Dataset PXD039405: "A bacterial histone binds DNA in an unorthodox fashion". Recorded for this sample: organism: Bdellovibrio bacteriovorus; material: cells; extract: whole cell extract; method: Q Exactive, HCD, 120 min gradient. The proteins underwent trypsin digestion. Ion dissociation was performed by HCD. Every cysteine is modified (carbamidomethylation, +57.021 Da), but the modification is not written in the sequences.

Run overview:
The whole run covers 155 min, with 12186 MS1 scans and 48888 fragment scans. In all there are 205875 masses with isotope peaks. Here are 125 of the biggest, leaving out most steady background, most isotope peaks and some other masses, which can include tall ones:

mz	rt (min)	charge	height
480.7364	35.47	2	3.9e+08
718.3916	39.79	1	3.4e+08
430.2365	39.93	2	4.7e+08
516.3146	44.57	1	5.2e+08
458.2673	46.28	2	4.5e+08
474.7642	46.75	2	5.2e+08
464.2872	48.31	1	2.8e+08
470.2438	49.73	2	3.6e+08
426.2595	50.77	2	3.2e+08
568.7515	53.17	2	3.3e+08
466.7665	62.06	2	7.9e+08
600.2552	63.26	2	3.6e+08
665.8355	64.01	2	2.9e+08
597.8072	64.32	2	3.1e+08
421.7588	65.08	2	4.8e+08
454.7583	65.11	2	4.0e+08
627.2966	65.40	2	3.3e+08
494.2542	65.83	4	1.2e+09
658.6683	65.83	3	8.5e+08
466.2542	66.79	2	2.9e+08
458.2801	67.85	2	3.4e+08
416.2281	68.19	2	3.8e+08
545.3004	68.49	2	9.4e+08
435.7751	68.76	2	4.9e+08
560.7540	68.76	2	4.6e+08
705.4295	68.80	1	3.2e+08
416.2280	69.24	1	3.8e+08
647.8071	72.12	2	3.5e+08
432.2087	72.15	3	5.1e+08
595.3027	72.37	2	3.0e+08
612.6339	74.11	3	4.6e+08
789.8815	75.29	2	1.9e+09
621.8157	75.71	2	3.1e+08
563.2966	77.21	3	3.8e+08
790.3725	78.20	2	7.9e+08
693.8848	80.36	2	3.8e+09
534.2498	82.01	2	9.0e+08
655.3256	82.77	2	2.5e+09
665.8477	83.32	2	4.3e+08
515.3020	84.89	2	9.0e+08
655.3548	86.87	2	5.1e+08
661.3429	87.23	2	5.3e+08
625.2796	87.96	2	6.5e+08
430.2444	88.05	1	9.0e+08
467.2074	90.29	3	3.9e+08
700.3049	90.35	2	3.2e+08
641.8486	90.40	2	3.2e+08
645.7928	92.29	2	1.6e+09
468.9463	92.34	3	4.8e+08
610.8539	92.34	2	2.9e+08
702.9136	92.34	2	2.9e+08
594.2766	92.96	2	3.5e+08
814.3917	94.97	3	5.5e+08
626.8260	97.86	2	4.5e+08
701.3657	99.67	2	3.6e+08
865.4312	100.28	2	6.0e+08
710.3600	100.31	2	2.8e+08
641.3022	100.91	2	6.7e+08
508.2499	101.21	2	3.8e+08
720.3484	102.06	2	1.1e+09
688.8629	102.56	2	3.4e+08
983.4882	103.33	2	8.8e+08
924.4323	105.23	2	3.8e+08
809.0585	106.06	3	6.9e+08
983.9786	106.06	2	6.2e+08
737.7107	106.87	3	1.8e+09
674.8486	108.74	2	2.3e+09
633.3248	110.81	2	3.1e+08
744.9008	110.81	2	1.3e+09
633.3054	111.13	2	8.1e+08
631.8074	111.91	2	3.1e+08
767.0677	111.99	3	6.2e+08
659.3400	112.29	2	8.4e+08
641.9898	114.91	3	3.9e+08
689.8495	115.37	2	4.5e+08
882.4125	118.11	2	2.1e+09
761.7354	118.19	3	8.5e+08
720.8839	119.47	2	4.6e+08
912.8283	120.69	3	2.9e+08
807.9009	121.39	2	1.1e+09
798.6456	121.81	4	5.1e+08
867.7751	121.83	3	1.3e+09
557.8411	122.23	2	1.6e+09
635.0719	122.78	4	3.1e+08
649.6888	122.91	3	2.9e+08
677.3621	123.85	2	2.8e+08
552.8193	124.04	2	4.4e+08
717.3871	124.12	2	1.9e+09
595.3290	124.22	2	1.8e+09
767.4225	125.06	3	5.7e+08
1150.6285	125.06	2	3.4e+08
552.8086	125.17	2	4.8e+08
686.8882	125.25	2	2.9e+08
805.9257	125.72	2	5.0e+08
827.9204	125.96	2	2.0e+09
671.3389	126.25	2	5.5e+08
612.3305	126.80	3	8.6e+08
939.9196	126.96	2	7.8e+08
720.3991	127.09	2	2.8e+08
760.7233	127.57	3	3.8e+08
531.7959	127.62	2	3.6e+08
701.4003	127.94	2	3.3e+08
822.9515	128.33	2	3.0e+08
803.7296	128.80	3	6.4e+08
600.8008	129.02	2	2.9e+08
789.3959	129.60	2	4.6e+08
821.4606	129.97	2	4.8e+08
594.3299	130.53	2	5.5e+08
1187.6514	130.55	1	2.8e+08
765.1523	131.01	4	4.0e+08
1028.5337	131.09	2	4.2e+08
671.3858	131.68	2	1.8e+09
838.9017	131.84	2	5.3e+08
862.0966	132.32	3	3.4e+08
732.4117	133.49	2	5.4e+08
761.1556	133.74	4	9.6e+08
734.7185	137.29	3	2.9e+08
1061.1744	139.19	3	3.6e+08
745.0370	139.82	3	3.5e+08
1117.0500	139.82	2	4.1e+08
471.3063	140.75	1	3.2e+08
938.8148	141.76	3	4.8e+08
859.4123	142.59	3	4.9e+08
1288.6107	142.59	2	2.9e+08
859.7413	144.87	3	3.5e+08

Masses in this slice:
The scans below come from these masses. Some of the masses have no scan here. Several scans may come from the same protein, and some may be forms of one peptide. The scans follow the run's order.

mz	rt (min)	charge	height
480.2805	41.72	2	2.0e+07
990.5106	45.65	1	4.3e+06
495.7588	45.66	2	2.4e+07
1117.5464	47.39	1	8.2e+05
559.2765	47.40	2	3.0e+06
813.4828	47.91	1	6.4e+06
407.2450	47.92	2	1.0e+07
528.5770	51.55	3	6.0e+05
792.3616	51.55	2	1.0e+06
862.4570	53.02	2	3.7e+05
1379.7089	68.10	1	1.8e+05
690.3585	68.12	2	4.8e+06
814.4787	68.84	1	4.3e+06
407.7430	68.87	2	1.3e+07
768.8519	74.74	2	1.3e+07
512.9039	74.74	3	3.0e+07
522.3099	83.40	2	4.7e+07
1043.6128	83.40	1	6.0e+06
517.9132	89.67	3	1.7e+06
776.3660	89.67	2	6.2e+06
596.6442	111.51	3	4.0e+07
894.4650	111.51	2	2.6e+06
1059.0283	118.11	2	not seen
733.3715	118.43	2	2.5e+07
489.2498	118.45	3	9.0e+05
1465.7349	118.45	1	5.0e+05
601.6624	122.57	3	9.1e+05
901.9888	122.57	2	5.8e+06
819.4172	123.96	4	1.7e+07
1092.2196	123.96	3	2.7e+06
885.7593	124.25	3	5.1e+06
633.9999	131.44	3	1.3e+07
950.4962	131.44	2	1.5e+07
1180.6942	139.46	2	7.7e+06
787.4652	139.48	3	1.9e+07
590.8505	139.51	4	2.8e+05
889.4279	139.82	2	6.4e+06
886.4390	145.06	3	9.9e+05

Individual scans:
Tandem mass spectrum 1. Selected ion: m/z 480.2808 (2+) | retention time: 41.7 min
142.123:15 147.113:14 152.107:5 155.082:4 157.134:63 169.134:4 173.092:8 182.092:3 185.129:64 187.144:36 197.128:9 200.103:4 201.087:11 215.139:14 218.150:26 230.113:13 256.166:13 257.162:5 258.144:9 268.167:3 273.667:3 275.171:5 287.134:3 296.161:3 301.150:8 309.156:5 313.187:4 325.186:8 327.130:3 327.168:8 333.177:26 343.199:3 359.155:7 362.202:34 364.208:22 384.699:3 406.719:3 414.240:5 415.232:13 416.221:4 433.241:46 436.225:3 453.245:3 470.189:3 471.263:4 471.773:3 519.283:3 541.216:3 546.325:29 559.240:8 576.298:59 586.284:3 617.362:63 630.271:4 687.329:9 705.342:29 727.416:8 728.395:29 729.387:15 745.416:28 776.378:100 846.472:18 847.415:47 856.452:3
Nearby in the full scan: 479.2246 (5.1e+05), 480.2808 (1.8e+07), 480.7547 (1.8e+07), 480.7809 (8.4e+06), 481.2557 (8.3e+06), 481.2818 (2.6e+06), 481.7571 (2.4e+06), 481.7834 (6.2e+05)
Peptide: LTQAIASQK [99%]
What each peak is: y6 at 617.362, y4 at 433.241, a2 at 187.144, y3 at 362.202, y5 at 546.325, y7-NH3 at 728.395, y7 at 745.416, y7-H2O²⁺ at 364.208, y8 at 846.472, y1 at 147.113, b2 at 215.139, y4-H2O at 415.232, b2-H2O at 197.128, y2-NH3 at 258.144, y7-H2O at 727.416, b3-H2O at 325.186, internal-TQA at 301.150, y2 at 275.171, y2-H2O at 257.162, b4 at 414.240, y4-NH3 at 416.221, internal-QAI at 313.187, b3 at 343.199, internal-ASQ at 287.134, y5²⁺ at 273.667, prec-NH3²⁺ at 471.773
Looks chimeric with: LAAEGSVDAK, charge 2, m/z 480.76; its peaks: b2 at 185.129, y2 at 218.150, b3 at 256.166, y3 at 333.177, y6 at 576.298, y7 at 705.342, y8 at 776.378, y9 at 847.415

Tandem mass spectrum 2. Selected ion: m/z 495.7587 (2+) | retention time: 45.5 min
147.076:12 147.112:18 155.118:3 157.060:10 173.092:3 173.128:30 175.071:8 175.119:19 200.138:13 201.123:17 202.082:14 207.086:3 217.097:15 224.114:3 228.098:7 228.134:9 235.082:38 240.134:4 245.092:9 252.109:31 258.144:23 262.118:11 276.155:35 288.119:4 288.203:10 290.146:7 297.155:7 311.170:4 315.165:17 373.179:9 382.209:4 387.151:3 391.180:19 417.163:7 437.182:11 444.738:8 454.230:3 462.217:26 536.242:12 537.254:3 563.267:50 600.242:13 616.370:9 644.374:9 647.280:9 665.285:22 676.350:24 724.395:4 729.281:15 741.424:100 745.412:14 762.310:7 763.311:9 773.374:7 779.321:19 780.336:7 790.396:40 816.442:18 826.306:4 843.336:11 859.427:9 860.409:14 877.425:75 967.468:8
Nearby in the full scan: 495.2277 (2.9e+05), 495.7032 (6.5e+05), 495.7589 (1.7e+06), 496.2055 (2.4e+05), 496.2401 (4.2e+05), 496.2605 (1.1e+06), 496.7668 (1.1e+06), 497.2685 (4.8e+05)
Peptide: ISNLTADEK [99%]
What each peak is: y8 at 877.425, y5 at 563.267, y7 at 790.396, y2 at 276.155, a2 at 173.128, y4 at 462.217, y6 at 676.350, y2-H2O at 258.144, y3 at 391.180, y1 at 147.112, b2 at 201.123, b3 at 315.165, internal-SN at 202.082, internal-NL-CO at 200.138, internal-NL at 228.134, y7-NH3 at 773.374, b3-H2O at 297.155, internal-TADE at 417.163, internal-TAD at 288.119, internal-TA at 173.092

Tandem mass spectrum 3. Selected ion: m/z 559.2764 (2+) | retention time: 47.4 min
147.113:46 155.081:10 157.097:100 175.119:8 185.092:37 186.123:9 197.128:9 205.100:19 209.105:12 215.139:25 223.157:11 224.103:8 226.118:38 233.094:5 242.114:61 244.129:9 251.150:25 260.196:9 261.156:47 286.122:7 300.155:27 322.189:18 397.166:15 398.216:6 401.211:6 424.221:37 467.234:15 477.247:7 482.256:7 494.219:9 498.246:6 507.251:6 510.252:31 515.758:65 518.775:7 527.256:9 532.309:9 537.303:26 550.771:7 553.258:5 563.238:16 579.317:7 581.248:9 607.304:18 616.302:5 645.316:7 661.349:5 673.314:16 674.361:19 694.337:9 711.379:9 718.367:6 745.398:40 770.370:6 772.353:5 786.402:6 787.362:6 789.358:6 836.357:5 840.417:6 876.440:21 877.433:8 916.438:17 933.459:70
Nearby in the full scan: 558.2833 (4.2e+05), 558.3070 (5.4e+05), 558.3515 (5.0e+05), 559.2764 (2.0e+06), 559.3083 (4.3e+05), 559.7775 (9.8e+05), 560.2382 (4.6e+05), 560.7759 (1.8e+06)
Peptide: SPGMAHLYNK [99%]
What each peak is: a2 at 157.097, y8 at 933.459, y9²⁺ at 515.758, b3 at 242.114, y2 at 261.156, y1 at 147.113, y6 at 745.398, y3 at 424.221, b2 at 185.092, y4 at 537.303, internal-HL at 251.150, y7 at 876.440, y5 at 674.361, internal-AHL at 322.189, internal-PGMAHL at 607.304, y8-NH3 at 916.438, b6-H2O at 563.238, internal-GMAH at 397.166, y8²⁺ at 467.234, internal-AH at 209.105, internal-HL-CO at 223.157, internal-PG at 155.081, y2-NH3 at 244.129, internal-PGMAH at 494.219, b7 at 694.337, b6 at 581.248, b3-H2O at 224.103, internal-PGM at 286.122, y9-NH3²⁺ at 507.251, a6 at 553.258

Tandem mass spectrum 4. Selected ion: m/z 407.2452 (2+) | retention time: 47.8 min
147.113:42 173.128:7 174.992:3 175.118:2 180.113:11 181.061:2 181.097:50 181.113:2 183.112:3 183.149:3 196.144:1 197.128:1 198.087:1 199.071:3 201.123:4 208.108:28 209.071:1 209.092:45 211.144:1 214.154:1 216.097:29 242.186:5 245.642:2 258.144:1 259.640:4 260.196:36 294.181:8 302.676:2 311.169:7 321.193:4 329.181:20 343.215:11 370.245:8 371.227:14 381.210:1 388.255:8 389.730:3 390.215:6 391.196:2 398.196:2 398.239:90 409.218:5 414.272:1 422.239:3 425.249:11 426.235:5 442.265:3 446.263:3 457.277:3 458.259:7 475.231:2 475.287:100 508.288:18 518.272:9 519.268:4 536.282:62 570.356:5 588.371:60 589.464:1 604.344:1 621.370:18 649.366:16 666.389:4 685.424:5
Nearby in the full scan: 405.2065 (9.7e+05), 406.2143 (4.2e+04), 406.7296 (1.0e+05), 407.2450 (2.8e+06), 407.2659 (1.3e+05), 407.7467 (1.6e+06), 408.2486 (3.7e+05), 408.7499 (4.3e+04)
Peptide: QPLSQIK [99%]
What each peak is: y4 at 475.287, prec-H2O²⁺ at 398.239, b5-H2O at 536.282, y5 at 588.371, b2-NH3 at 209.092, y1 at 147.113, y2 at 260.196, internal-SQ at 216.097, b2-H2O at 208.108, internal-LSQ at 329.181, b6-H2O at 649.366, y3-NH3 at 371.227, y6²⁺ at 343.215, y3-H2O at 370.245, y3 at 388.255, internal-LSQ-H2O at 311.169, internal-LS-CO at 173.128, y4-NH3 at 458.259, y5-H2O at 570.356, b4 at 426.235, y6 at 685.424, y2-H2O at 242.186, internal-LS at 201.123, b3-H2O at 321.193, y4-H2O at 457.277, internal-PL-CO at 183.149, internal-LSQI at 442.265, internal-LS-H2O at 183.112, internal-SQ-H2O at 198.087, internal-PL at 211.144

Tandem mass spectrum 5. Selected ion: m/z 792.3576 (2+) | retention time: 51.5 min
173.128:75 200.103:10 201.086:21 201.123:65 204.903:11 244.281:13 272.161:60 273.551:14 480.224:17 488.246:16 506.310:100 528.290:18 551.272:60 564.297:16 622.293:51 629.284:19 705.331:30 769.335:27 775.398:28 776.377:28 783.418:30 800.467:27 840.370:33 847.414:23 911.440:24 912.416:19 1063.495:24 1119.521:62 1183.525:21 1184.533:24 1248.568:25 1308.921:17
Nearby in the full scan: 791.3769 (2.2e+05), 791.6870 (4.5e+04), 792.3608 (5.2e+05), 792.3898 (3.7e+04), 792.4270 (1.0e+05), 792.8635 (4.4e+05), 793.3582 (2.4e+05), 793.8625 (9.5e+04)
Peptide: TVAEGSGAAAM(ox)AAAM(ox)SR [90%]
What each peak is: a2 at 173.128, b2 at 201.123, y13-CH4SO at 1119.521, b3 at 272.161, y6 at 622.293, y8 at 840.370, y7-CH4SO at 705.331, y8-CH4SO at 776.377, y7 at 769.335, y14-CH4SO at 1248.568, y13 M+1 at 1184.533, y9-CH4SO at 847.414, y13 at 1183.525, y4 at 480.224, internal-GAA at 200.103

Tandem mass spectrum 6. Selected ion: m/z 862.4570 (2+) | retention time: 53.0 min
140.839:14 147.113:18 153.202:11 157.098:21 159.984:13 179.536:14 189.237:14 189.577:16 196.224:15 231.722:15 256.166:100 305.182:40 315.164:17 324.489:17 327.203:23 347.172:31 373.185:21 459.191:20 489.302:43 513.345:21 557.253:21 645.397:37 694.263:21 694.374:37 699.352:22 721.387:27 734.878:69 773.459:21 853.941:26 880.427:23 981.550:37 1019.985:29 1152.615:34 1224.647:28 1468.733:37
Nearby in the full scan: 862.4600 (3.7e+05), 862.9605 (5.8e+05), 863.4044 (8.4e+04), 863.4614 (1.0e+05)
Peptide: GVVASSAGNHAQGVALSAK [99%]
What each peak is: b3 at 256.166, y16²⁺ at 734.878, y5 at 489.302, y3 at 305.182, y10 at 981.550, y16 at 1468.733, y7 at 645.397, y12 at 1152.615, prec-NH3²⁺ at 853.941, b10 at 880.427, b4 at 327.203, y15²⁺ at 699.352, b2 at 157.098, y8 at 773.459, y1 at 147.113

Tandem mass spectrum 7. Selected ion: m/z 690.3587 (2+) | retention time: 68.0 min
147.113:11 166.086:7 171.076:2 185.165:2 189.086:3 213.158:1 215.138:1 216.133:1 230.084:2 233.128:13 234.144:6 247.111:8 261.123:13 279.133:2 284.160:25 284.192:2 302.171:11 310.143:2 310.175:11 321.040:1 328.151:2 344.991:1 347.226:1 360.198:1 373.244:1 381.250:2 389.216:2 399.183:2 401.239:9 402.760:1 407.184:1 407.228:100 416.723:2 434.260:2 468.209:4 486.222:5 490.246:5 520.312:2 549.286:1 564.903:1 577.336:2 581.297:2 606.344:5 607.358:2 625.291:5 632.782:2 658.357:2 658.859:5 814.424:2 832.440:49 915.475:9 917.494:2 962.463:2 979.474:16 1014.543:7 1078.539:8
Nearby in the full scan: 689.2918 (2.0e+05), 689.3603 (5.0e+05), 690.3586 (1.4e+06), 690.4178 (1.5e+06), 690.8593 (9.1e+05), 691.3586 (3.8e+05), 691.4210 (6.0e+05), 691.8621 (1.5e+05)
Peptide: STIVM(ox)PETASISK [99%]
What each peak is: y8 at 832.440, b3-H2O at 284.160, y9 at 979.474, b3 at 302.171, y1 at 147.113, y9-CH4SO at 915.475, b4 at 401.239, internal-VM(ox) at 247.111, y10 at 1078.539, y10-CH4SO at 1014.543, y2 at 234.144, y6 at 606.344, internal-PETAS at 486.222, y9²⁺ at 490.246, b2 at 189.086, y4 at 434.260, b2-H2O at 171.076, y8-H2O at 814.424, y8²⁺ at 416.723, internal-IV-CO at 185.165, prec-CH4SO²⁺ at 658.357, internal-PET at 328.151, a4 at 373.244, y3 at 347.226, internal-IV at 213.158, internal-TI at 215.138, y2-H2O at 216.133

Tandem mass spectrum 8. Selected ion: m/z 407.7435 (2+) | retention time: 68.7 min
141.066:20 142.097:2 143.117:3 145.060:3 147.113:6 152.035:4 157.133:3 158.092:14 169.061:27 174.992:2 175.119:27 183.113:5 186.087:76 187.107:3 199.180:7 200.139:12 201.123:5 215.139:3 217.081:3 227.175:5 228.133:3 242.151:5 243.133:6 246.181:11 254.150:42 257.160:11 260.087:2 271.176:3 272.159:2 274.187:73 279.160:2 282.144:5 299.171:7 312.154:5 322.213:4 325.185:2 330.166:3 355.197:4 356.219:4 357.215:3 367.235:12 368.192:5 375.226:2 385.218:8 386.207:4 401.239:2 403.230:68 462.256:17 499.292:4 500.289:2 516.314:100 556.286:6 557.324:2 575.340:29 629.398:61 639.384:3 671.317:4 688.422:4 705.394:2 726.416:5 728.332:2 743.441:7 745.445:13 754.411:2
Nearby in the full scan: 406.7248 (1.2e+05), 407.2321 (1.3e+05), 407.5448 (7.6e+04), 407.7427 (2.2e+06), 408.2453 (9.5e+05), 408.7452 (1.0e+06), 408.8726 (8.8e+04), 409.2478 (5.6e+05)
Peptide: ANILEVR [99%]
What each peak is: y4 at 516.314, b2 at 186.087, y2 at 274.187, y3 at 403.230, y5 at 629.398, y1 at 175.119, b2-NH3 at 169.061, a2 at 158.092, internal-NI-CO at 200.139, y2-NH3 at 257.160, y3-H2O at 385.218, y6 at 743.441, internal-IL-CO at 199.180, b3 at 299.171, internal-LE at 243.133, b3-NH3 at 282.144, y6-NH3 at 726.416, internal-IL at 227.175, y4-NH3 at 499.292, internal-ILE at 356.219, y3-NH3 at 386.207, a3 at 271.176, internal-LE-CO at 215.139, internal-NI at 228.133

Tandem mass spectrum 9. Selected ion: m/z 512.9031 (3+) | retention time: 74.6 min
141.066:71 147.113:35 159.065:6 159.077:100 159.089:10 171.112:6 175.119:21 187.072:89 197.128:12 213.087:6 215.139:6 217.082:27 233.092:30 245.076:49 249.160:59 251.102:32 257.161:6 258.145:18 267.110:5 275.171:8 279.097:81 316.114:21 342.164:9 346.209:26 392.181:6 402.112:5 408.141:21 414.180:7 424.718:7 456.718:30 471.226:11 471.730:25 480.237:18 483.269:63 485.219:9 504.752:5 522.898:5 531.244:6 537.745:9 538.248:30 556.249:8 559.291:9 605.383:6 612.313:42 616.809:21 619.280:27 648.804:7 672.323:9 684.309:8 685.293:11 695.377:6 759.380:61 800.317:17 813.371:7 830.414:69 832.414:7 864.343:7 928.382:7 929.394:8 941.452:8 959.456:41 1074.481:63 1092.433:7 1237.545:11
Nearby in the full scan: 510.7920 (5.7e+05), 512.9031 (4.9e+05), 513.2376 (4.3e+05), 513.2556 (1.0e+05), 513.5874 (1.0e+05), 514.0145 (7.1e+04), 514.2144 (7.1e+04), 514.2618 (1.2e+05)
Peptide: GEIYDEAFEHAQK [99%]
What each peak is: a2 at 159.077, b2 at 187.072, internal-YD at 279.097, y7 at 830.414, y9 at 1074.481, y4 at 483.269, y6 at 759.380, internal-DE at 245.076, y5 at 612.313, y8 at 959.456, y1 at 147.113, internal-YD-CO at 251.102, y10²⁺ at 619.280, internal-DE-CO at 217.082, y3 at 346.209, internal-YDE at 408.141, internal-DEA at 316.114, y2-NH3 at 258.145, y8²⁺ at 480.237, y8-H2O²⁺ at 471.226, y10 at 1237.545, y9²⁺ at 537.745, y2 at 275.171, y8-H2O at 941.452, internal-FEH at 414.180, internal-IYD at 392.181, y2-H2O at 257.161, internal-EH at 267.110

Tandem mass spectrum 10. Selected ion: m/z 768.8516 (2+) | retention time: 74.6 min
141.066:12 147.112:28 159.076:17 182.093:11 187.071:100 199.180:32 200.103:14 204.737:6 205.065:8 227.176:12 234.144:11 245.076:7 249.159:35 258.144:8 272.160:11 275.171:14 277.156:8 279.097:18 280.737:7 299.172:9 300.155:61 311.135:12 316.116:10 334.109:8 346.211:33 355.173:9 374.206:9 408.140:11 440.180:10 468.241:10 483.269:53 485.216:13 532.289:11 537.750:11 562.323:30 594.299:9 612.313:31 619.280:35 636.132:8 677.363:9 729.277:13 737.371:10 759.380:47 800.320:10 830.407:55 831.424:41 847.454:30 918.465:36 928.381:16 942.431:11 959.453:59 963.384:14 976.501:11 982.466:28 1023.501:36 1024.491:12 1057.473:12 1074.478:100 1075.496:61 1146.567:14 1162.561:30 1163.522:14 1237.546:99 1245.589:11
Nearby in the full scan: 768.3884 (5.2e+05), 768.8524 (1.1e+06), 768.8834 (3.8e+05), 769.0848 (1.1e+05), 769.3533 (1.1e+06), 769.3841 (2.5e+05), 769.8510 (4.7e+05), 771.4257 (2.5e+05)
The same neutral mass as scan 9, at another charge and at about the same time. The peaks in common include that scan's y5, y6, y7, y8, y9, y9²⁺, y10 and y10²⁺.
Peptide: GEIYDEAFEHAQK [99%]
What each peak is: y9 at 1074.478, b2 at 187.071, y10 at 1237.546, b3 at 300.155, y8 at 959.453, y7 at 830.407, y4 at 483.269, y6 at 759.380, internal-IY-CO at 249.159, y10²⁺ at 619.280, y3 at 346.211, y5 at 612.313, y1 at 147.112, internal-YD at 279.097, a2 at 159.076, internal-AQ at 200.103, y2 at 275.171, internal-AFEH at 485.216, y9-NH3 at 1057.473, y9²⁺ at 537.750, internal-YDE at 408.140, a3 at 272.160, y8-NH3 at 942.431, internal-DEA at 316.116, y5-H2O at 594.299, internal-IY at 277.156, y2-NH3 at 258.144, internal-DE at 245.076
Looks chimeric with: IIM(ox)GEEGIDGGTISK, charge 2, m/z 768.38; its peaks: b2 at 227.176, y2 at 234.144, y6 at 562.323, y9 at 847.454, y10 at 976.501, y12 at 1162.561

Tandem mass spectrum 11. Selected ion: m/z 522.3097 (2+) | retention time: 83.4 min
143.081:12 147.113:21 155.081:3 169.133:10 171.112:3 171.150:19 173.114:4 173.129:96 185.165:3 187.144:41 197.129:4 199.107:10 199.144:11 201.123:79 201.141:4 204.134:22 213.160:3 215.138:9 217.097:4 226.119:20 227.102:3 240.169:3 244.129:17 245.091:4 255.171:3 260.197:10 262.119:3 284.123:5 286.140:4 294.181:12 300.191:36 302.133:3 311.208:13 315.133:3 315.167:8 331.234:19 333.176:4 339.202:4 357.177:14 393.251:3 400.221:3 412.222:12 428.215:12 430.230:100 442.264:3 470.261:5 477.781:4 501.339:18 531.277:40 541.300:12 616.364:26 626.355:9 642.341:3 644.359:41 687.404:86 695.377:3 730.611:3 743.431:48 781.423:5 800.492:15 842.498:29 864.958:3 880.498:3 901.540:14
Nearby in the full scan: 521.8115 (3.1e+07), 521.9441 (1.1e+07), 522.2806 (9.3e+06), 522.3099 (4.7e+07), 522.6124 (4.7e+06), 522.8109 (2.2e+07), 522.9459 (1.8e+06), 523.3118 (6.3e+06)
Peptide: AATIADGIAIK [99%]
What each peak is: y7 at 687.404, y6 at 616.364, y1 at 147.113, b3-H2O at 226.119, y3 at 331.234, y5 at 501.339, b3 at 244.129, y8 at 800.492, y9 at 901.540, internal-IADG at 357.177, b2 at 143.081, y2 at 260.197, b4-H2O at 339.202, internal-DGI at 286.140, y10-H2O²⁺ at 477.781, y9-H2O²⁺ at 442.264, b8-H2O at 695.377

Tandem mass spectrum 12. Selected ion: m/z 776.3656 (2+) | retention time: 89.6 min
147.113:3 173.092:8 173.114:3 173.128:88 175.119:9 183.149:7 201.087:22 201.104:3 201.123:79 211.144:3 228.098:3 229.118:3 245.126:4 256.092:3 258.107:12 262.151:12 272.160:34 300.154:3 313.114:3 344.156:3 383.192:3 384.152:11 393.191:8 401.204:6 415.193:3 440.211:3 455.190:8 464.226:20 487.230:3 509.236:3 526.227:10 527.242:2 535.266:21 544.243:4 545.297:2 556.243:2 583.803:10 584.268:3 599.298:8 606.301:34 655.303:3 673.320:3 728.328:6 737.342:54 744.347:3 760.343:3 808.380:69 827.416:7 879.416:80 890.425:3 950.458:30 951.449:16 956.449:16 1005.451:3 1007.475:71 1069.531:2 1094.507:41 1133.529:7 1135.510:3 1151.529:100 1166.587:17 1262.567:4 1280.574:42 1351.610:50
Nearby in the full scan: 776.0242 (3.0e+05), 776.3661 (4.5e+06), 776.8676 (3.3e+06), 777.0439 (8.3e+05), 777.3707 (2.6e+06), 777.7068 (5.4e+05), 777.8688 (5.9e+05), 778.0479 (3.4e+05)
Relative to scan 5, the neutral mass is about 31.98 Da lighter. Shared peaks include that scan's b2 and b3. Moved by the same mass: scan 5's y7 to 737.342, y8 to 808.380, y13 to 1151.529.
Peptide: TVAEGSGAAAMAAAMSR [99%]
What each peak is: y13 at 1151.529, a2 at 173.128, y9 at 879.416, b2 at 201.123, y11 at 1007.475, y8 at 808.380, y7 at 737.342, y15 at 1351.610, y14 at 1280.574, y12 at 1094.507, b3 at 272.160, y6 at 606.301, y10 at 950.458, internal-AE at 201.087, y5 at 535.266, y4 at 464.226, y2 at 262.151, internal-AEG at 258.107, y1 at 175.119, y3 at 393.191, internal-AE-CO at 173.092, b4 at 401.204, y14-H2O at 1262.567, y2-NH3 at 245.126, internal-VAE at 300.154, b8-H2O at 655.303, b8 at 673.320, b7-H2O at 584.268, y9²⁺ at 440.211, b4-H2O at 383.192, b9 at 744.347, b6-H2O at 527.242

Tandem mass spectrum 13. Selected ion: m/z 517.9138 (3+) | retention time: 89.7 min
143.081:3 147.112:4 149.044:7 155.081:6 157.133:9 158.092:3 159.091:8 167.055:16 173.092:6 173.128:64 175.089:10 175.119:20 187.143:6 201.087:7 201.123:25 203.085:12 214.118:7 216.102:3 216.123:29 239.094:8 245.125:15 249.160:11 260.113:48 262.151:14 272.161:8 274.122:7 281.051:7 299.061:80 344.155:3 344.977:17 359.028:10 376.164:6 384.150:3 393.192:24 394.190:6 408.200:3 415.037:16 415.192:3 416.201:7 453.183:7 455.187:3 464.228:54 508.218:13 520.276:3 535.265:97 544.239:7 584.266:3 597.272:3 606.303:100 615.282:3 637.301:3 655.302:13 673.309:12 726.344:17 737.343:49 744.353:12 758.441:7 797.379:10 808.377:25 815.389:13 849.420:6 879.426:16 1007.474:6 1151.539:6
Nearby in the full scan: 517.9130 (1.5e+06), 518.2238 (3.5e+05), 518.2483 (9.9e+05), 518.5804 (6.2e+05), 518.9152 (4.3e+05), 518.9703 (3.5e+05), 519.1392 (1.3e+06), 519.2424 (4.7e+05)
The same neutral mass as scan 12, in a different charge state and at about the same time. The peaks in common include that scan's y4, y5, y6, y7, y8, y9, y11 and y13.
Peptide: TVAEGSGAAAMAAAMSR [99%]
What each peak is: y6 at 606.303, y5 at 535.265, a2 at 173.128, y4 at 464.228, y7 at 737.343, b2 at 201.123, y8 at 808.377, y3 at 393.192, y1 at 175.119, b9-H2O at 726.344, y9 at 879.426, y2-NH3 at 245.125, y2 at 262.151, b8-H2O at 655.302, b10 at 815.389, b9 at 744.353, b8 at 673.309, internal-AM at 203.085, b10-H2O at 797.379, internal-AM-CO at 175.089, b3 at 272.161, internal-AAA at 214.118, internal-AE at 201.087, internal-AAM at 274.122, internal-AE-CO at 173.092, y3-NH3 at 376.164, y11 at 1007.474, y13 at 1151.539, b7-H2O at 584.266, y1-NH3 at 158.092, internal-AA at 143.081

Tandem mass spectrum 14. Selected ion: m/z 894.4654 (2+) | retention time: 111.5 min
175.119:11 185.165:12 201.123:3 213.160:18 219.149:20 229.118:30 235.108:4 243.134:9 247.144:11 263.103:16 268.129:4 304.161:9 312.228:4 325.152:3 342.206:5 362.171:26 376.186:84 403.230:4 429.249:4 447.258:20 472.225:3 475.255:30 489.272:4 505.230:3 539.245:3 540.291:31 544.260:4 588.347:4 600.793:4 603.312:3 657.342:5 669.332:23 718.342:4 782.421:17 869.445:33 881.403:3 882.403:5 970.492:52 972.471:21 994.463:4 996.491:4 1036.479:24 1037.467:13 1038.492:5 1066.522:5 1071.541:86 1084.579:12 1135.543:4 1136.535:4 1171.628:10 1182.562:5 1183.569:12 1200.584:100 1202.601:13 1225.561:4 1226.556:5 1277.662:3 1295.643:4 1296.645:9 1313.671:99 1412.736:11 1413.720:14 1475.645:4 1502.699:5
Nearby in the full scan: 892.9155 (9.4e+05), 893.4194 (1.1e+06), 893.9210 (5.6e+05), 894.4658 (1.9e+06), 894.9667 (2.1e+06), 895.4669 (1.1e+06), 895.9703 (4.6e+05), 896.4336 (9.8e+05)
Peptide: IDFVLETTSIEHVER [99%]
What each peak is: y10 at 1200.584, y11 at 1313.671, y9 at 1071.541, b3 at 376.186, y8 at 970.492, y7 at 869.445, y4 at 540.291, b4 at 475.255, b2 at 229.118, internal-DFV at 362.171, y5 at 669.332, a4 at 447.258, internal-FV-CO at 219.149, internal-VL at 213.160, y6 at 782.421, internal-DF at 263.103, y10-NH3 at 1183.569, internal-VL-CO at 185.165, internal-FV at 247.144, y12 at 1412.736, y1 at 175.119, y2 at 304.161, internal-LE at 243.134, y11-NH3 at 1296.645, y11²⁺ at 657.342, y10-H2O at 1182.562, y3 at 403.230, internal-FVLE at 489.272, internal-DF-CO at 235.108, y10²⁺ at 600.793, a2 at 201.123

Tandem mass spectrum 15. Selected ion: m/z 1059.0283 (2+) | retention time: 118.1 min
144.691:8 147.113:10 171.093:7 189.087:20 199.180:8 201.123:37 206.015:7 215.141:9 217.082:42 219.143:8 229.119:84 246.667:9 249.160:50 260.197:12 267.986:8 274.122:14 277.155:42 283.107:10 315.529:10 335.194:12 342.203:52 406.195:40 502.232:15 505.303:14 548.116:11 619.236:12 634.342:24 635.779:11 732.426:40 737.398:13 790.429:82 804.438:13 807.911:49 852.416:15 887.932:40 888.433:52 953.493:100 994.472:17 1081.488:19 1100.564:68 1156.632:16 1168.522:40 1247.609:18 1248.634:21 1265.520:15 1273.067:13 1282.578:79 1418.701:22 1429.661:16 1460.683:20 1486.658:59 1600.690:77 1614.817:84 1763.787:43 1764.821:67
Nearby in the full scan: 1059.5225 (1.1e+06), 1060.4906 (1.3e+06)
Peptide: DIICPTEMSHSISASNLLK as its M+1 isotope [90%]
What each peak is: b2 at 229.119, y15 at 1614.817, b3 at 342.203, y16²⁺ M+1 at 888.433, y15²⁺ at 807.911, y7 at 732.426, y16²⁺ at 887.932, a2 at 201.123, y11 at 1156.632, b4 at 502.232, y2 at 260.197, y1 at 147.113

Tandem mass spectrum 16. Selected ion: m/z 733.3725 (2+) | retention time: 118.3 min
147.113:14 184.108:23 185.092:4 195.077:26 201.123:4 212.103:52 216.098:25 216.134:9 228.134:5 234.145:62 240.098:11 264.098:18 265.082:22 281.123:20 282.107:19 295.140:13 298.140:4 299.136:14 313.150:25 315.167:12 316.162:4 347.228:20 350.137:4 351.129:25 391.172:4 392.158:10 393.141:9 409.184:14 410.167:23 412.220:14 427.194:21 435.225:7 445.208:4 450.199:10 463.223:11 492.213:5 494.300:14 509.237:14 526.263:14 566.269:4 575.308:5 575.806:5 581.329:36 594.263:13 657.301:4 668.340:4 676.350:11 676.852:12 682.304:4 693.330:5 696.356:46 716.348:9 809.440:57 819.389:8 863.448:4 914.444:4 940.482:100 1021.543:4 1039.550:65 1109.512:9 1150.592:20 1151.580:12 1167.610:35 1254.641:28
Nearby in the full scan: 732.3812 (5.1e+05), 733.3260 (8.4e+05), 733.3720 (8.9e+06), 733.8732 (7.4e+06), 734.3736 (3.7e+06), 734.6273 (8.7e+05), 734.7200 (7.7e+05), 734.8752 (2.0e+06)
Peptide: NPSQVMLDSFISK [99%]
What each peak is: y8 at 940.482, y9 at 1039.550, y2 at 234.145, y7 at 809.440, b2 at 212.103, y6 at 696.356, y5 at 581.329, y10 at 1167.610, y11 at 1254.641, b2-NH3 at 195.077, internal-SQ at 216.098, internal-PSQ at 313.150, a2 at 184.108, b4-NH3 at 410.167, b4 at 427.194, y3 at 347.228, y10-NH3 at 1150.592, b3-H2O at 281.123, b3-NH3 at 282.107, internal-PSQV at 412.220, b5 at 526.263, b3 at 299.136, y1 at 147.113, b4-H2O at 409.184, y4 at 494.300, b5-NH3 at 509.237, internal-PSQ-H2O at 295.140, y12²⁺ M+1 at 676.852, internal-SQV at 315.167, y12²⁺ at 676.350, y2-H2O at 216.134, internal-SFIS at 435.225, internal-QV at 228.134, y10-H2O²⁺ M+1 at 575.806, y10-H2O²⁺ at 575.308, internal-DSF at 350.137, internal-IS at 201.123, b6 at 657.301, internal-PS at 185.092, y9-H2O at 1021.543

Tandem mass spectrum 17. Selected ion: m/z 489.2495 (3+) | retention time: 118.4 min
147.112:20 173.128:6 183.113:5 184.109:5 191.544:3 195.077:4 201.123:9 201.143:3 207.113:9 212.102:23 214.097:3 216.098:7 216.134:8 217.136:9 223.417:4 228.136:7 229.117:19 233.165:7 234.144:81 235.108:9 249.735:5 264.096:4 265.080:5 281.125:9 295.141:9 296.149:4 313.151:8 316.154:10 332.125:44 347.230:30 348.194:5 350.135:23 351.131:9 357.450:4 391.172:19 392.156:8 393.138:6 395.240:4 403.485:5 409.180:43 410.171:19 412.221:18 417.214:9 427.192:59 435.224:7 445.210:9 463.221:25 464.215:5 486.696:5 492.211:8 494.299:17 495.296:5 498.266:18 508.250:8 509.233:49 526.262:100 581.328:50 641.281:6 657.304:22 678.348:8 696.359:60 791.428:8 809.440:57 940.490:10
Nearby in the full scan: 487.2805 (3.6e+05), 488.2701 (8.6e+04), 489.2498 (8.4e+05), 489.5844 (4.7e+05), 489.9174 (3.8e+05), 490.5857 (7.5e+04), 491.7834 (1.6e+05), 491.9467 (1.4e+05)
Same neutral mass as scan 16, in a different charge state and at about the same time. Shared peaks include scan 16's y1, y2, y3, y4, y5, y6, y7 and y8.
Peptide: NPSQVMLDSFISK [99%]
What each peak is: b5 at 526.262, y2 at 234.144, y6 at 696.359, b4 at 427.192, y7 at 809.440, y5 at 581.328, b5-NH3 at 509.233, internal-DSF-H2O at 332.125, b4-H2O at 409.180, y3 at 347.230, internal-LDSF at 463.221, b2 at 212.102, internal-DSF at 350.135, b6 at 657.304, y1 at 147.112, b4-NH3 at 410.171, internal-LD at 229.117, internal-PSQV at 412.221, a5 at 498.266, y4 at 494.299, y8 at 940.490, internal-SF-CO at 207.113, internal-IS at 201.123, b3-H2O at 281.125, internal-PSQ-H2O at 295.141, internal-SF at 235.108, b5-H2O at 508.250, y2-H2O at 216.134, internal-PSQ at 313.151, y7-H2O at 791.428, y6-H2O at 678.348, internal-SQ at 216.098, internal-SFIS at 435.224, internal-QV at 228.136, internal-IS-CO at 173.128, a2 at 184.109, internal-IS-H2O at 183.113, internal-SFI at 348.194, b2-NH3 at 195.077

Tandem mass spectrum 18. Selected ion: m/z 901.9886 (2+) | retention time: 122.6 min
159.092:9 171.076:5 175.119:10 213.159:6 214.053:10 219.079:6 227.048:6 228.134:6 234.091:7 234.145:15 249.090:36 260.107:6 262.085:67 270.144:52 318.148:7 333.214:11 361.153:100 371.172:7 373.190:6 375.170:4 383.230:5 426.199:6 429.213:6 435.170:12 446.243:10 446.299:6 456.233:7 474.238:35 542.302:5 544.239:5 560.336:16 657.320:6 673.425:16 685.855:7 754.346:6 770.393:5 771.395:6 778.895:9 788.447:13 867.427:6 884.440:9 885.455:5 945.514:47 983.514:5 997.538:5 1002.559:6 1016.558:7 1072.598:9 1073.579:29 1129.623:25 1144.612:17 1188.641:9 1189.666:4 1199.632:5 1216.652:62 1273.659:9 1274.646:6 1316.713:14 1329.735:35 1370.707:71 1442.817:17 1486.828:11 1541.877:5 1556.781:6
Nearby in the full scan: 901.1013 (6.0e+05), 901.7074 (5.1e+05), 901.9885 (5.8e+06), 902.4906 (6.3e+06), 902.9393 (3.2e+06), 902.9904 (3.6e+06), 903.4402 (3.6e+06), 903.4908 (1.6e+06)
Peptide: TCVIISGGNIDLNIVSK [99%]
What each peak is: b3 at 361.153, b2 at 262.085, y12 at 1216.652, y13 at 1329.735, b4 at 474.238, y11 at 1129.623, y14 at 1442.817, y6 at 673.425, y5 at 560.336, y2 at 234.145, y7 at 788.447, y3 at 333.214, a4 at 446.243, y10 at 1072.598, a2 at 234.091, internal-NI at 228.134, internal-VI at 213.159, y4 at 446.299, internal-CVI at 373.190, internal-CV at 260.107, y12-NH3 at 1199.632, y15 at 1541.877, b8-H2O at 770.393

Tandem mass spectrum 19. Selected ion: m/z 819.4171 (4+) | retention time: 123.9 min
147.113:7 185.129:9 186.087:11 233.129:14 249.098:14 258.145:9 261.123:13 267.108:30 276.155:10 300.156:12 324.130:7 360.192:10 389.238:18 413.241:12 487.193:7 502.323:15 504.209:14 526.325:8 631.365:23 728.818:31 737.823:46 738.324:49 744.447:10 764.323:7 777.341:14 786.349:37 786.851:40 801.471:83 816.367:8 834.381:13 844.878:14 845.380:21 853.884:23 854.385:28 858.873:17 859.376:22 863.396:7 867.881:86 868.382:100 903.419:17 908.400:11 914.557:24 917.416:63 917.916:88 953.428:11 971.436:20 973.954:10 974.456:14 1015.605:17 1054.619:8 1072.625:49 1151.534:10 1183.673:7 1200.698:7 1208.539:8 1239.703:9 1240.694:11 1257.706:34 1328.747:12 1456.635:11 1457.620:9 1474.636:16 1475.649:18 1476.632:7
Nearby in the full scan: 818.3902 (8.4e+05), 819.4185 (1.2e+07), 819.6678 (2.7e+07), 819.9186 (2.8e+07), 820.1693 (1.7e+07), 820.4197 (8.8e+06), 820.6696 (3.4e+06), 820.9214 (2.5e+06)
Peptide: EHGYTFVHPYQDPYVIAGQGTIGIEILEK [99%]
What each peak is: b14²⁺ M+1 at 868.382, b15²⁺ M+1 at 917.916, b14²⁺ at 867.881, y7 at 801.471, b15²⁺ at 917.416, b12²⁺ M+1 at 738.324, y10 at 1072.625, b12²⁺ at 737.823, b13²⁺ M+1 at 786.851, b13²⁺ at 786.349, y12 at 1257.706, b12-H2O²⁺ at 728.818, b2 at 267.108, y8 at 914.557, y5 at 631.365, b14-NH3²⁺ at 859.376, b8 at 971.436, y3 at 389.238, b12 M+1 at 1475.649, y9 at 1015.605, b14-H2O²⁺ at 858.873, b12 at 1474.636, y4 at 502.323, b13-H2O²⁺ at 777.341, b2-H2O at 249.098, internal-PYQD at 504.209, internal-PY-CO at 233.129, b16²⁺ M+1 at 974.456, internal-PY at 261.123, b7 at 834.381, internal-GIE at 300.156, y13 at 1328.747, internal-IGIE at 413.241, b12-H2O at 1456.635, internal-GQ at 186.087, b8-H2O at 953.428, y2 at 276.155, b16²⁺ at 973.954, y6 at 744.447, internal-PYV at 360.192, y12-H2O at 1239.703, b12-NH3 at 1457.620, y2-H2O at 258.145, internal-IA at 185.129, y10-H2O at 1054.619, b7-H2O at 816.367, y1 at 147.113, b4 at 487.193, internal-PYQDPY at 764.323, b3 at 324.130

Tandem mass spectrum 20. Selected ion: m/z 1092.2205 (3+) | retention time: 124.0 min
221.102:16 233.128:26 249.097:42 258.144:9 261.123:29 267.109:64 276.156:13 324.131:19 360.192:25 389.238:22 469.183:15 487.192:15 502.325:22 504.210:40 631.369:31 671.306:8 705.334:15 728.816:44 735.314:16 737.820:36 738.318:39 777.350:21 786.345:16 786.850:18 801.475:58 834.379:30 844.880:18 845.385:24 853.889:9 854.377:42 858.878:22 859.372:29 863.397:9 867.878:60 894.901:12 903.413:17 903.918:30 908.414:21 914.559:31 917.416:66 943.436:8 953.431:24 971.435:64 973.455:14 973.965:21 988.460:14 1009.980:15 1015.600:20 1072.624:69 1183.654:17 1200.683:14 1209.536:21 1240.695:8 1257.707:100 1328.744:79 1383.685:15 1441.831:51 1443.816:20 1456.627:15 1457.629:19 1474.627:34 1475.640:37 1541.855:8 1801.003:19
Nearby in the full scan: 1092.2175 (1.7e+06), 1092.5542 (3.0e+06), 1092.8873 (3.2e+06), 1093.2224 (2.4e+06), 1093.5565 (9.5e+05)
The same neutral mass as scan 19, at another charge and at about the same time. Shared peaks include that scan's y4, y5, y7, y8, y9, y10, y12 and y13.
Peptide: EHGYTFVHPYQDPYVIAGQGTIGIEILEK [99%]
What each peak is: y12 at 1257.707, y13 at 1328.744, y10 at 1072.624, b15²⁺ at 917.416, b8 at 971.435, b2 at 267.109, b14²⁺ at 867.878, y7 at 801.475, y14 at 1441.831, b12-H2O²⁺ at 728.816, b2-H2O at 249.097, internal-PYQD at 504.210, b12²⁺ M+1 at 738.318, b12 M+1 at 1475.640, b12²⁺ at 737.820, b12 at 1474.627, y5 at 631.369, y8 at 914.559, b7 at 834.379, b14-NH3²⁺ at 859.372, internal-PY at 261.123, internal-PY-CO at 233.128, internal-PYV at 360.192, b8-H2O at 953.431, y3 at 389.238, y4 at 502.325, b14-H2O²⁺ at 858.878, b16²⁺ at 973.965, b13-H2O²⁺ at 777.350, b15-H2O²⁺ at 908.414, y9 at 1015.600, y17 at 1801.003, b3 at 324.131, b12-NH3 at 1457.629, b13²⁺ M+1 at 786.850, y11-NH3 at 1183.654, b6 at 735.314, b13²⁺ at 786.345, b4-H2O at 469.183, b4 at 487.192, b12-H2O at 1456.627, y11 at 1200.683, y2 at 276.156, y2-H2O at 258.144, y12-NH3 at 1240.695, b11-H2O²⁺ at 671.306

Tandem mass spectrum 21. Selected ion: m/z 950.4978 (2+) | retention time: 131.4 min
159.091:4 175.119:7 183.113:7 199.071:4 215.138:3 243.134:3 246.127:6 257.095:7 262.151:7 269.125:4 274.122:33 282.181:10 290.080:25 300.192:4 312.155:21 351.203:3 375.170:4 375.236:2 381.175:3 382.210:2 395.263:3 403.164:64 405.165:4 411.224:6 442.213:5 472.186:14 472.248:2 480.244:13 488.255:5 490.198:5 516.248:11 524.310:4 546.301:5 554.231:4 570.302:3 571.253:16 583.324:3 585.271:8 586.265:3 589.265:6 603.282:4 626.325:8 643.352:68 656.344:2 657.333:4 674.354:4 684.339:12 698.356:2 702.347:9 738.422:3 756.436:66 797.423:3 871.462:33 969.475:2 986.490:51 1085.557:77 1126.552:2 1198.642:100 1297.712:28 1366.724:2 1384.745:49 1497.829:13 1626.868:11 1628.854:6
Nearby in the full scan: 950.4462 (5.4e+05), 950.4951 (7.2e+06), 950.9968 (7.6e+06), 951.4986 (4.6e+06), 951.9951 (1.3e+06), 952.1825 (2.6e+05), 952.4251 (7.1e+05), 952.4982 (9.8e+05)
Peptide: LCELSVIVDDLPGNLSR [99%]
What each peak is: y11 at 1198.642, y10 at 1085.557, y6 at 643.352, y7 at 756.436, b3 at 403.164, y9 at 986.490, y13 at 1384.745, y8 at 871.462, b2 at 274.122, y12 at 1297.712, internal-CE at 290.080, y14 at 1497.829, b6-H2O at 684.339, b4 at 516.248, y15 at 1626.868, internal-LSV-H2O at 282.181, b6 at 702.347, y6-NH3 at 626.325, b5-H2O at 585.271, y1 at 175.119, y2 at 262.151, a2 at 246.127, internal-CELS at 490.198, a4 at 488.255, y5 at 546.301, b5 at 603.282, internal-PGN at 269.125, a6 at 674.354, internal-LSV at 300.192, a3 at 375.170, internal-EL at 243.134, y7-H2O at 738.422, internal-EL-CO at 215.138, b7-H2O at 797.423, y4-NH3 at 472.248, y13-H2O at 1366.724, b10-H2O at 1126.552, internal-LPGN at 382.210, y3 at 375.236

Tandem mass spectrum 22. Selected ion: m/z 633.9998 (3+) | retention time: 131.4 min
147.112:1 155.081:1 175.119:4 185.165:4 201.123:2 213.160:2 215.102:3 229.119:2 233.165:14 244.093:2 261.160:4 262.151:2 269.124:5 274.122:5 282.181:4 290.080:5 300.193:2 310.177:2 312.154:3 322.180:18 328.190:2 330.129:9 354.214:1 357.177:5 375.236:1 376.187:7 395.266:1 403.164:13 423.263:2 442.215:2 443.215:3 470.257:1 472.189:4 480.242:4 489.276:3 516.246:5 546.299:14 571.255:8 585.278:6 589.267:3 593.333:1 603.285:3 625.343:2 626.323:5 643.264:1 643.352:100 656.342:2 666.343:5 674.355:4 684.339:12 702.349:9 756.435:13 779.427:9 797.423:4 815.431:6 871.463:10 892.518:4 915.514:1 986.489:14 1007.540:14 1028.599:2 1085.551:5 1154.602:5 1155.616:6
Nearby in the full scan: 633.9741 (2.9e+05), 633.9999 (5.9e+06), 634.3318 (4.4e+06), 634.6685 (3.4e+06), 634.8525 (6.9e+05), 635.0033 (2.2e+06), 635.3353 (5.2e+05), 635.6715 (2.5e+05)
The same neutral mass as scan 21, in a different charge state and at about the same time. Shared peaks include that scan's y2, y3, y5, y6, y7, y8, y9 and y10.
Peptide: LCELSVIVDDLPGNLSR [99%]
What each peak is: y6 at 643.352, y6²⁺ at 322.180, y5 at 546.299, y9 at 986.489, y7 at 756.435, b3 at 403.164, b6-H2O at 684.339, y8 at 871.463, b6 at 702.349, internal-VDD at 330.129, b7 at 815.431, y10 at 1085.551, y6-NH3 at 626.323, b4 at 516.246, internal-PGN at 269.124, internal-CE at 290.080, b2 at 274.122, internal-LSV-H2O at 282.181, y1 at 175.119, b7-H2O at 797.423, a6 at 674.355, internal-VI-CO at 185.165, internal-IVDD at 443.215, y4 at 489.276, internal-VD at 215.102, b5 at 603.285, internal-VI at 213.160, internal-LSV at 300.193, y6-H2O at 625.343, internal-DL at 229.119, internal-LS at 201.123, y2 at 262.151, internal-PG at 155.081, y3 at 375.236
Looks chimeric with: IFDIINELYK, charge 2, m/z 634.35; its peaks: y1 at 147.112, b2 at 261.160, y2 at 310.177, b3 at 376.187, y3 at 423.263, y5 at 666.343, y6 at 779.427, y7 at 892.518, y8 at 1007.540, y9 at 1154.602

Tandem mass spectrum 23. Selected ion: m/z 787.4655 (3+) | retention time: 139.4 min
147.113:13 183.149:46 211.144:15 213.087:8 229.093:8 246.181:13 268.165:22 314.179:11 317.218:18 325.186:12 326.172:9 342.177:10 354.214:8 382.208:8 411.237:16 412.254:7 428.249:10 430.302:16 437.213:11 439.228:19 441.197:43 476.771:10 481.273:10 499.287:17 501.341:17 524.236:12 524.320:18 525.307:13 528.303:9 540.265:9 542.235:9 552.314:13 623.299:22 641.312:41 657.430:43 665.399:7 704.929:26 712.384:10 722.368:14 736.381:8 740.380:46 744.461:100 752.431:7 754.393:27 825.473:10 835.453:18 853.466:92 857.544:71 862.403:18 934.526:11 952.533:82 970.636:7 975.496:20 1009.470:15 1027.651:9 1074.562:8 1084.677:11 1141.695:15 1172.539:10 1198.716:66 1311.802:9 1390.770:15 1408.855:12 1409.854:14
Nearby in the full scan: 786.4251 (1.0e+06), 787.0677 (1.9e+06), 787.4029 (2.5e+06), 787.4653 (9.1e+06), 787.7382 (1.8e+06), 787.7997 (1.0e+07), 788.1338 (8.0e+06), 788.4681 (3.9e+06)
Peptide: VPDLDTVIVPIGGGGLISGVALAVK [99%]
What each peak is: y8 at 744.461, b8 at 853.466, b9 at 952.533, y9 at 857.544, y14 at 1198.716, internal-PI-CO at 183.149, b7 at 740.380, internal-PDLD at 441.197, y7 at 657.430, b6 at 641.312, y16²⁺ at 704.929, b6-H2O at 623.299, internal-PIG at 268.165, internal-PIGGGG at 439.228, b8-H2O at 835.453, y3 at 317.218, y5 at 501.341, y4 at 430.302, b15 at 1390.770, y13 at 1141.695, internal-PI at 211.144, b7-H2O at 722.368, y16 M+1 at 1409.854, y1 at 147.113, y2 at 246.181, y16 at 1408.855, internal-PIGG at 325.186, y12 at 1084.677, b9-H2O at 934.526, a7 at 712.384, a8 at 825.473, internal-PDL at 326.172, y11 at 1027.651, y15 at 1311.802, b5 at 540.265, internal-PIGGG at 382.208, internal-GGGG at 229.093, internal-PD at 213.087, y10 at 970.636

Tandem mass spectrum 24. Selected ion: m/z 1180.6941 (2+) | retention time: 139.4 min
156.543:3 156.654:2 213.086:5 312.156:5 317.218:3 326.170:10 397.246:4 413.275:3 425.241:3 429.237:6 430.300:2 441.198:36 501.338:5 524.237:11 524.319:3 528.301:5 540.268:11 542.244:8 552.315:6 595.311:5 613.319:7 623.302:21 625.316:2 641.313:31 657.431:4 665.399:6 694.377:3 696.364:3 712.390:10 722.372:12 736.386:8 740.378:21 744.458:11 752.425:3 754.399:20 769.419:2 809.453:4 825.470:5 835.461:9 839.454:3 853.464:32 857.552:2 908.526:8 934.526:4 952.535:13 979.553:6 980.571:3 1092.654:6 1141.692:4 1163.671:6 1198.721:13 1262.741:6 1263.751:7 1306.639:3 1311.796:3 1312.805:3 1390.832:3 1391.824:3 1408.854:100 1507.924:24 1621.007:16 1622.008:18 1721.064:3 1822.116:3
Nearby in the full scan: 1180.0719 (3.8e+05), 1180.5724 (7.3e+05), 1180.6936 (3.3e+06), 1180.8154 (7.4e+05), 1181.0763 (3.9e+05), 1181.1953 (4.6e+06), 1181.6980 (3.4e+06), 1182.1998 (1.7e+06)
The same neutral mass as scan 23, in a different charge state and at about the same time. Shared peaks include scan 23's y5, y7, y8, y9, y13, y14, y15 and y16.
Peptide: VPDLDTVIVPIGGGGLISGVALAVK [99%]
What each peak is: y16 at 1408.854, internal-PDLD at 441.198, b8 at 853.464, b6 at 641.313, y17 at 1507.924, b7 at 740.378, b6-H2O at 623.302, y18 M+1 at 1622.008, y18 at 1621.007, y14 at 1198.721, b9 at 952.535, b7-H2O at 722.372, b5 at 540.268, y8 at 744.458, internal-PDL at 326.170, a7 at 712.390, b8-H2O at 835.461, internal-PDLDT at 542.244, a6 at 613.319, internal-LDTV at 429.237, a8 at 825.470, internal-PD at 213.086, y5 at 501.338, b3 at 312.156, b9-H2O at 934.526, a4 at 397.246, y13 at 1141.692, y7 at 657.431, y16-NH3 at 1391.824, y16-H2O at 1390.832, y3 at 317.218, b4 at 425.241, y4-NH3 at 413.275, y15 M+1 at 1312.805, y15 at 1311.796, y9 at 857.552, y4 at 430.300

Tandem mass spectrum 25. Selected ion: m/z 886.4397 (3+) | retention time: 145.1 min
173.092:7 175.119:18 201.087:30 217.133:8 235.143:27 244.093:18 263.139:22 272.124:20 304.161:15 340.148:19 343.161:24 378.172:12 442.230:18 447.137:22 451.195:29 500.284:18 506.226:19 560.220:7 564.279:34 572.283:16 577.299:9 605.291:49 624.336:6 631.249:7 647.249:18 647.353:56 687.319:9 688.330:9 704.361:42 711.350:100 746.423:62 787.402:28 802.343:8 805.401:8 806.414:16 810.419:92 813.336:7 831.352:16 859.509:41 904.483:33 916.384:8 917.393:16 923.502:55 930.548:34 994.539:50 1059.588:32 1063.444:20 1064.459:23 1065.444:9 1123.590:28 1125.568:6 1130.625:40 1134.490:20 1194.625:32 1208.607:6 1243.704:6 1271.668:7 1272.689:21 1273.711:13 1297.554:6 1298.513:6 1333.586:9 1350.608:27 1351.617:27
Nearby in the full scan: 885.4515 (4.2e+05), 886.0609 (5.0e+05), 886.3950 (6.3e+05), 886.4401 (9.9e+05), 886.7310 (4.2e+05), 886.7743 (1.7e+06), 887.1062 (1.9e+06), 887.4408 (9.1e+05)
Peptide: YVDQVVTVSDDEIAEAIVFLM(ox)ER [99%]
What each peak is: y5 at 711.350, y6 at 810.419, y6-CH4SO at 746.423, y5-CH4SO at 647.353, y7 at 923.502, y8 at 994.539, b5 at 605.291, b6 at 704.361, y7-CH4SO at 859.509, y10-CH4SO at 1130.625, y4 at 564.279, b8 at 904.483, y9-CH4SO at 1059.588, y10 at 1194.625, internal-AE at 201.087, y3 at 451.195, y9 at 1123.590, b7-H2O at 787.402, a2 at 235.143, b12 M+1 at 1351.617, b12 at 1350.608, internal-VDQ at 343.161, b2 at 263.139, internal-SDDE at 447.137, internal-AEA at 272.124, b4 at 506.226, internal-VDQV at 442.230, y1 at 175.119, internal-DQ at 244.093, y4-CH4SO at 500.284, y2 at 304.161, b3 at 378.172, a5 at 577.299, b12-NH3 at 1333.586, b7 at 805.401, internal-AE-CO at 173.092, y11-CH4SO at 1243.704
Looks chimeric with: YDYGVGLFPFAEYAFNDDYSFR, charge 3, m/z 886.06; its peaks: y4 at 572.283, y7 at 916.384, y8 at 1063.444, y9 at 1134.490, y10 at 1297.554

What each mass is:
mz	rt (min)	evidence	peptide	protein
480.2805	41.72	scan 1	LTQAIASQK	ilvA
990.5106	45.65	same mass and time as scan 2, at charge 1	ISNLTADEK	ilvA
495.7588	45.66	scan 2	ISNLTADEK	ilvA
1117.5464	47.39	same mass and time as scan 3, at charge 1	SPGMAHLYNK	ilvA
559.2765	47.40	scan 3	SPGMAHLYNK	ilvA
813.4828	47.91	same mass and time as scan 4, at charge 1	QPLSQIK	ilvA
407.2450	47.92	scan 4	QPLSQIK	ilvA
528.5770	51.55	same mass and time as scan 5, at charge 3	TVAEGSGAAAM(ox)AAAM(ox)SR	ilvA
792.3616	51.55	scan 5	TVAEGSGAAAM(ox)AAAM(ox)SR	ilvA
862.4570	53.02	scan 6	GVVASSAGNHAQGVALSAK	ilvA
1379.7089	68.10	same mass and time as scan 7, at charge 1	STIVM(ox)PETASISK	ilvA
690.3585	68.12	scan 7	STIVM(ox)PETASISK	ilvA
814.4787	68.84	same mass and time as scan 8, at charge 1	ANILEVR	ilvA
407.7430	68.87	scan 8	ANILEVR	ilvA
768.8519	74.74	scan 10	GEIYDEAFEHAQK	ilvA
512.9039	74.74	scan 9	GEIYDEAFEHAQK	ilvA
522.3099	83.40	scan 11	AATIADGIAIK	ilvA
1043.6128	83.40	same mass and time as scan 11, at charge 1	AATIADGIAIK	ilvA
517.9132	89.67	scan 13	TVAEGSGAAAMAAAMSR	ilvA
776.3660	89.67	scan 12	TVAEGSGAAAMAAAMSR	ilvA
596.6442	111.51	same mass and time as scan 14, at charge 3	IDFVLETTSIEHVER	ilvA
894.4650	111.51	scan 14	IDFVLETTSIEHVER	ilvA
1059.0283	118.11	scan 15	DIICPTEMSHSISASNLLK as its M+1 isotope	ilvA
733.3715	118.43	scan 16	NPSQVMLDSFISK	ilvA
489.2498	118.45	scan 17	NPSQVMLDSFISK	ilvA
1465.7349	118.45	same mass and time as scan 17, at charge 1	NPSQVMLDSFISK	ilvA
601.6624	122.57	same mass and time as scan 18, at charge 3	TCVIISGGNIDLNIVSK	ilvA
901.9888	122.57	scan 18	TCVIISGGNIDLNIVSK	ilvA
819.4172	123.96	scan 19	EHGYTFVHPYQDPYVIAGQGTIGIEILEK	ilvA
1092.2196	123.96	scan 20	EHGYTFVHPYQDPYVIAGQGTIGIEILEK	ilvA
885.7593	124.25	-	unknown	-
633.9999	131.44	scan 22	LCELSVIVDDLPGNLSR	ilvA
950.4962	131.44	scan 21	LCELSVIVDDLPGNLSR	ilvA
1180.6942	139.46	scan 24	VPDLDTVIVPIGGGGLISGVALAVK	ilvA
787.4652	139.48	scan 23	VPDLDTVIVPIGGGGLISGVALAVK	ilvA
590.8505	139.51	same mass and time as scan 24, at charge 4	VPDLDTVIVPIGGGGLISGVALAVK	ilvA
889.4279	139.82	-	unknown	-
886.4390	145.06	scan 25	YVDQVVTVSDDEIAEAIVFLM(ox)ER	ilvA

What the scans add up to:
- Scans 1, 2, 3, 4, 5, 6, 7, 8, 9, 10, 11, 12, 13, 14, 15, 16, 17, 18, 19, 20, 21, 22, 23, 24 and 25: 18 peptides of Threonine ammonia-lyase (ilvA, Q6MP14). These scans cover residues 17-35, 60-68, 71-89, 95-107, 122-134, 138-191, 207-223, 225-271, 274-290, 298-314, 326-358 and 373-387 of its 403 residues.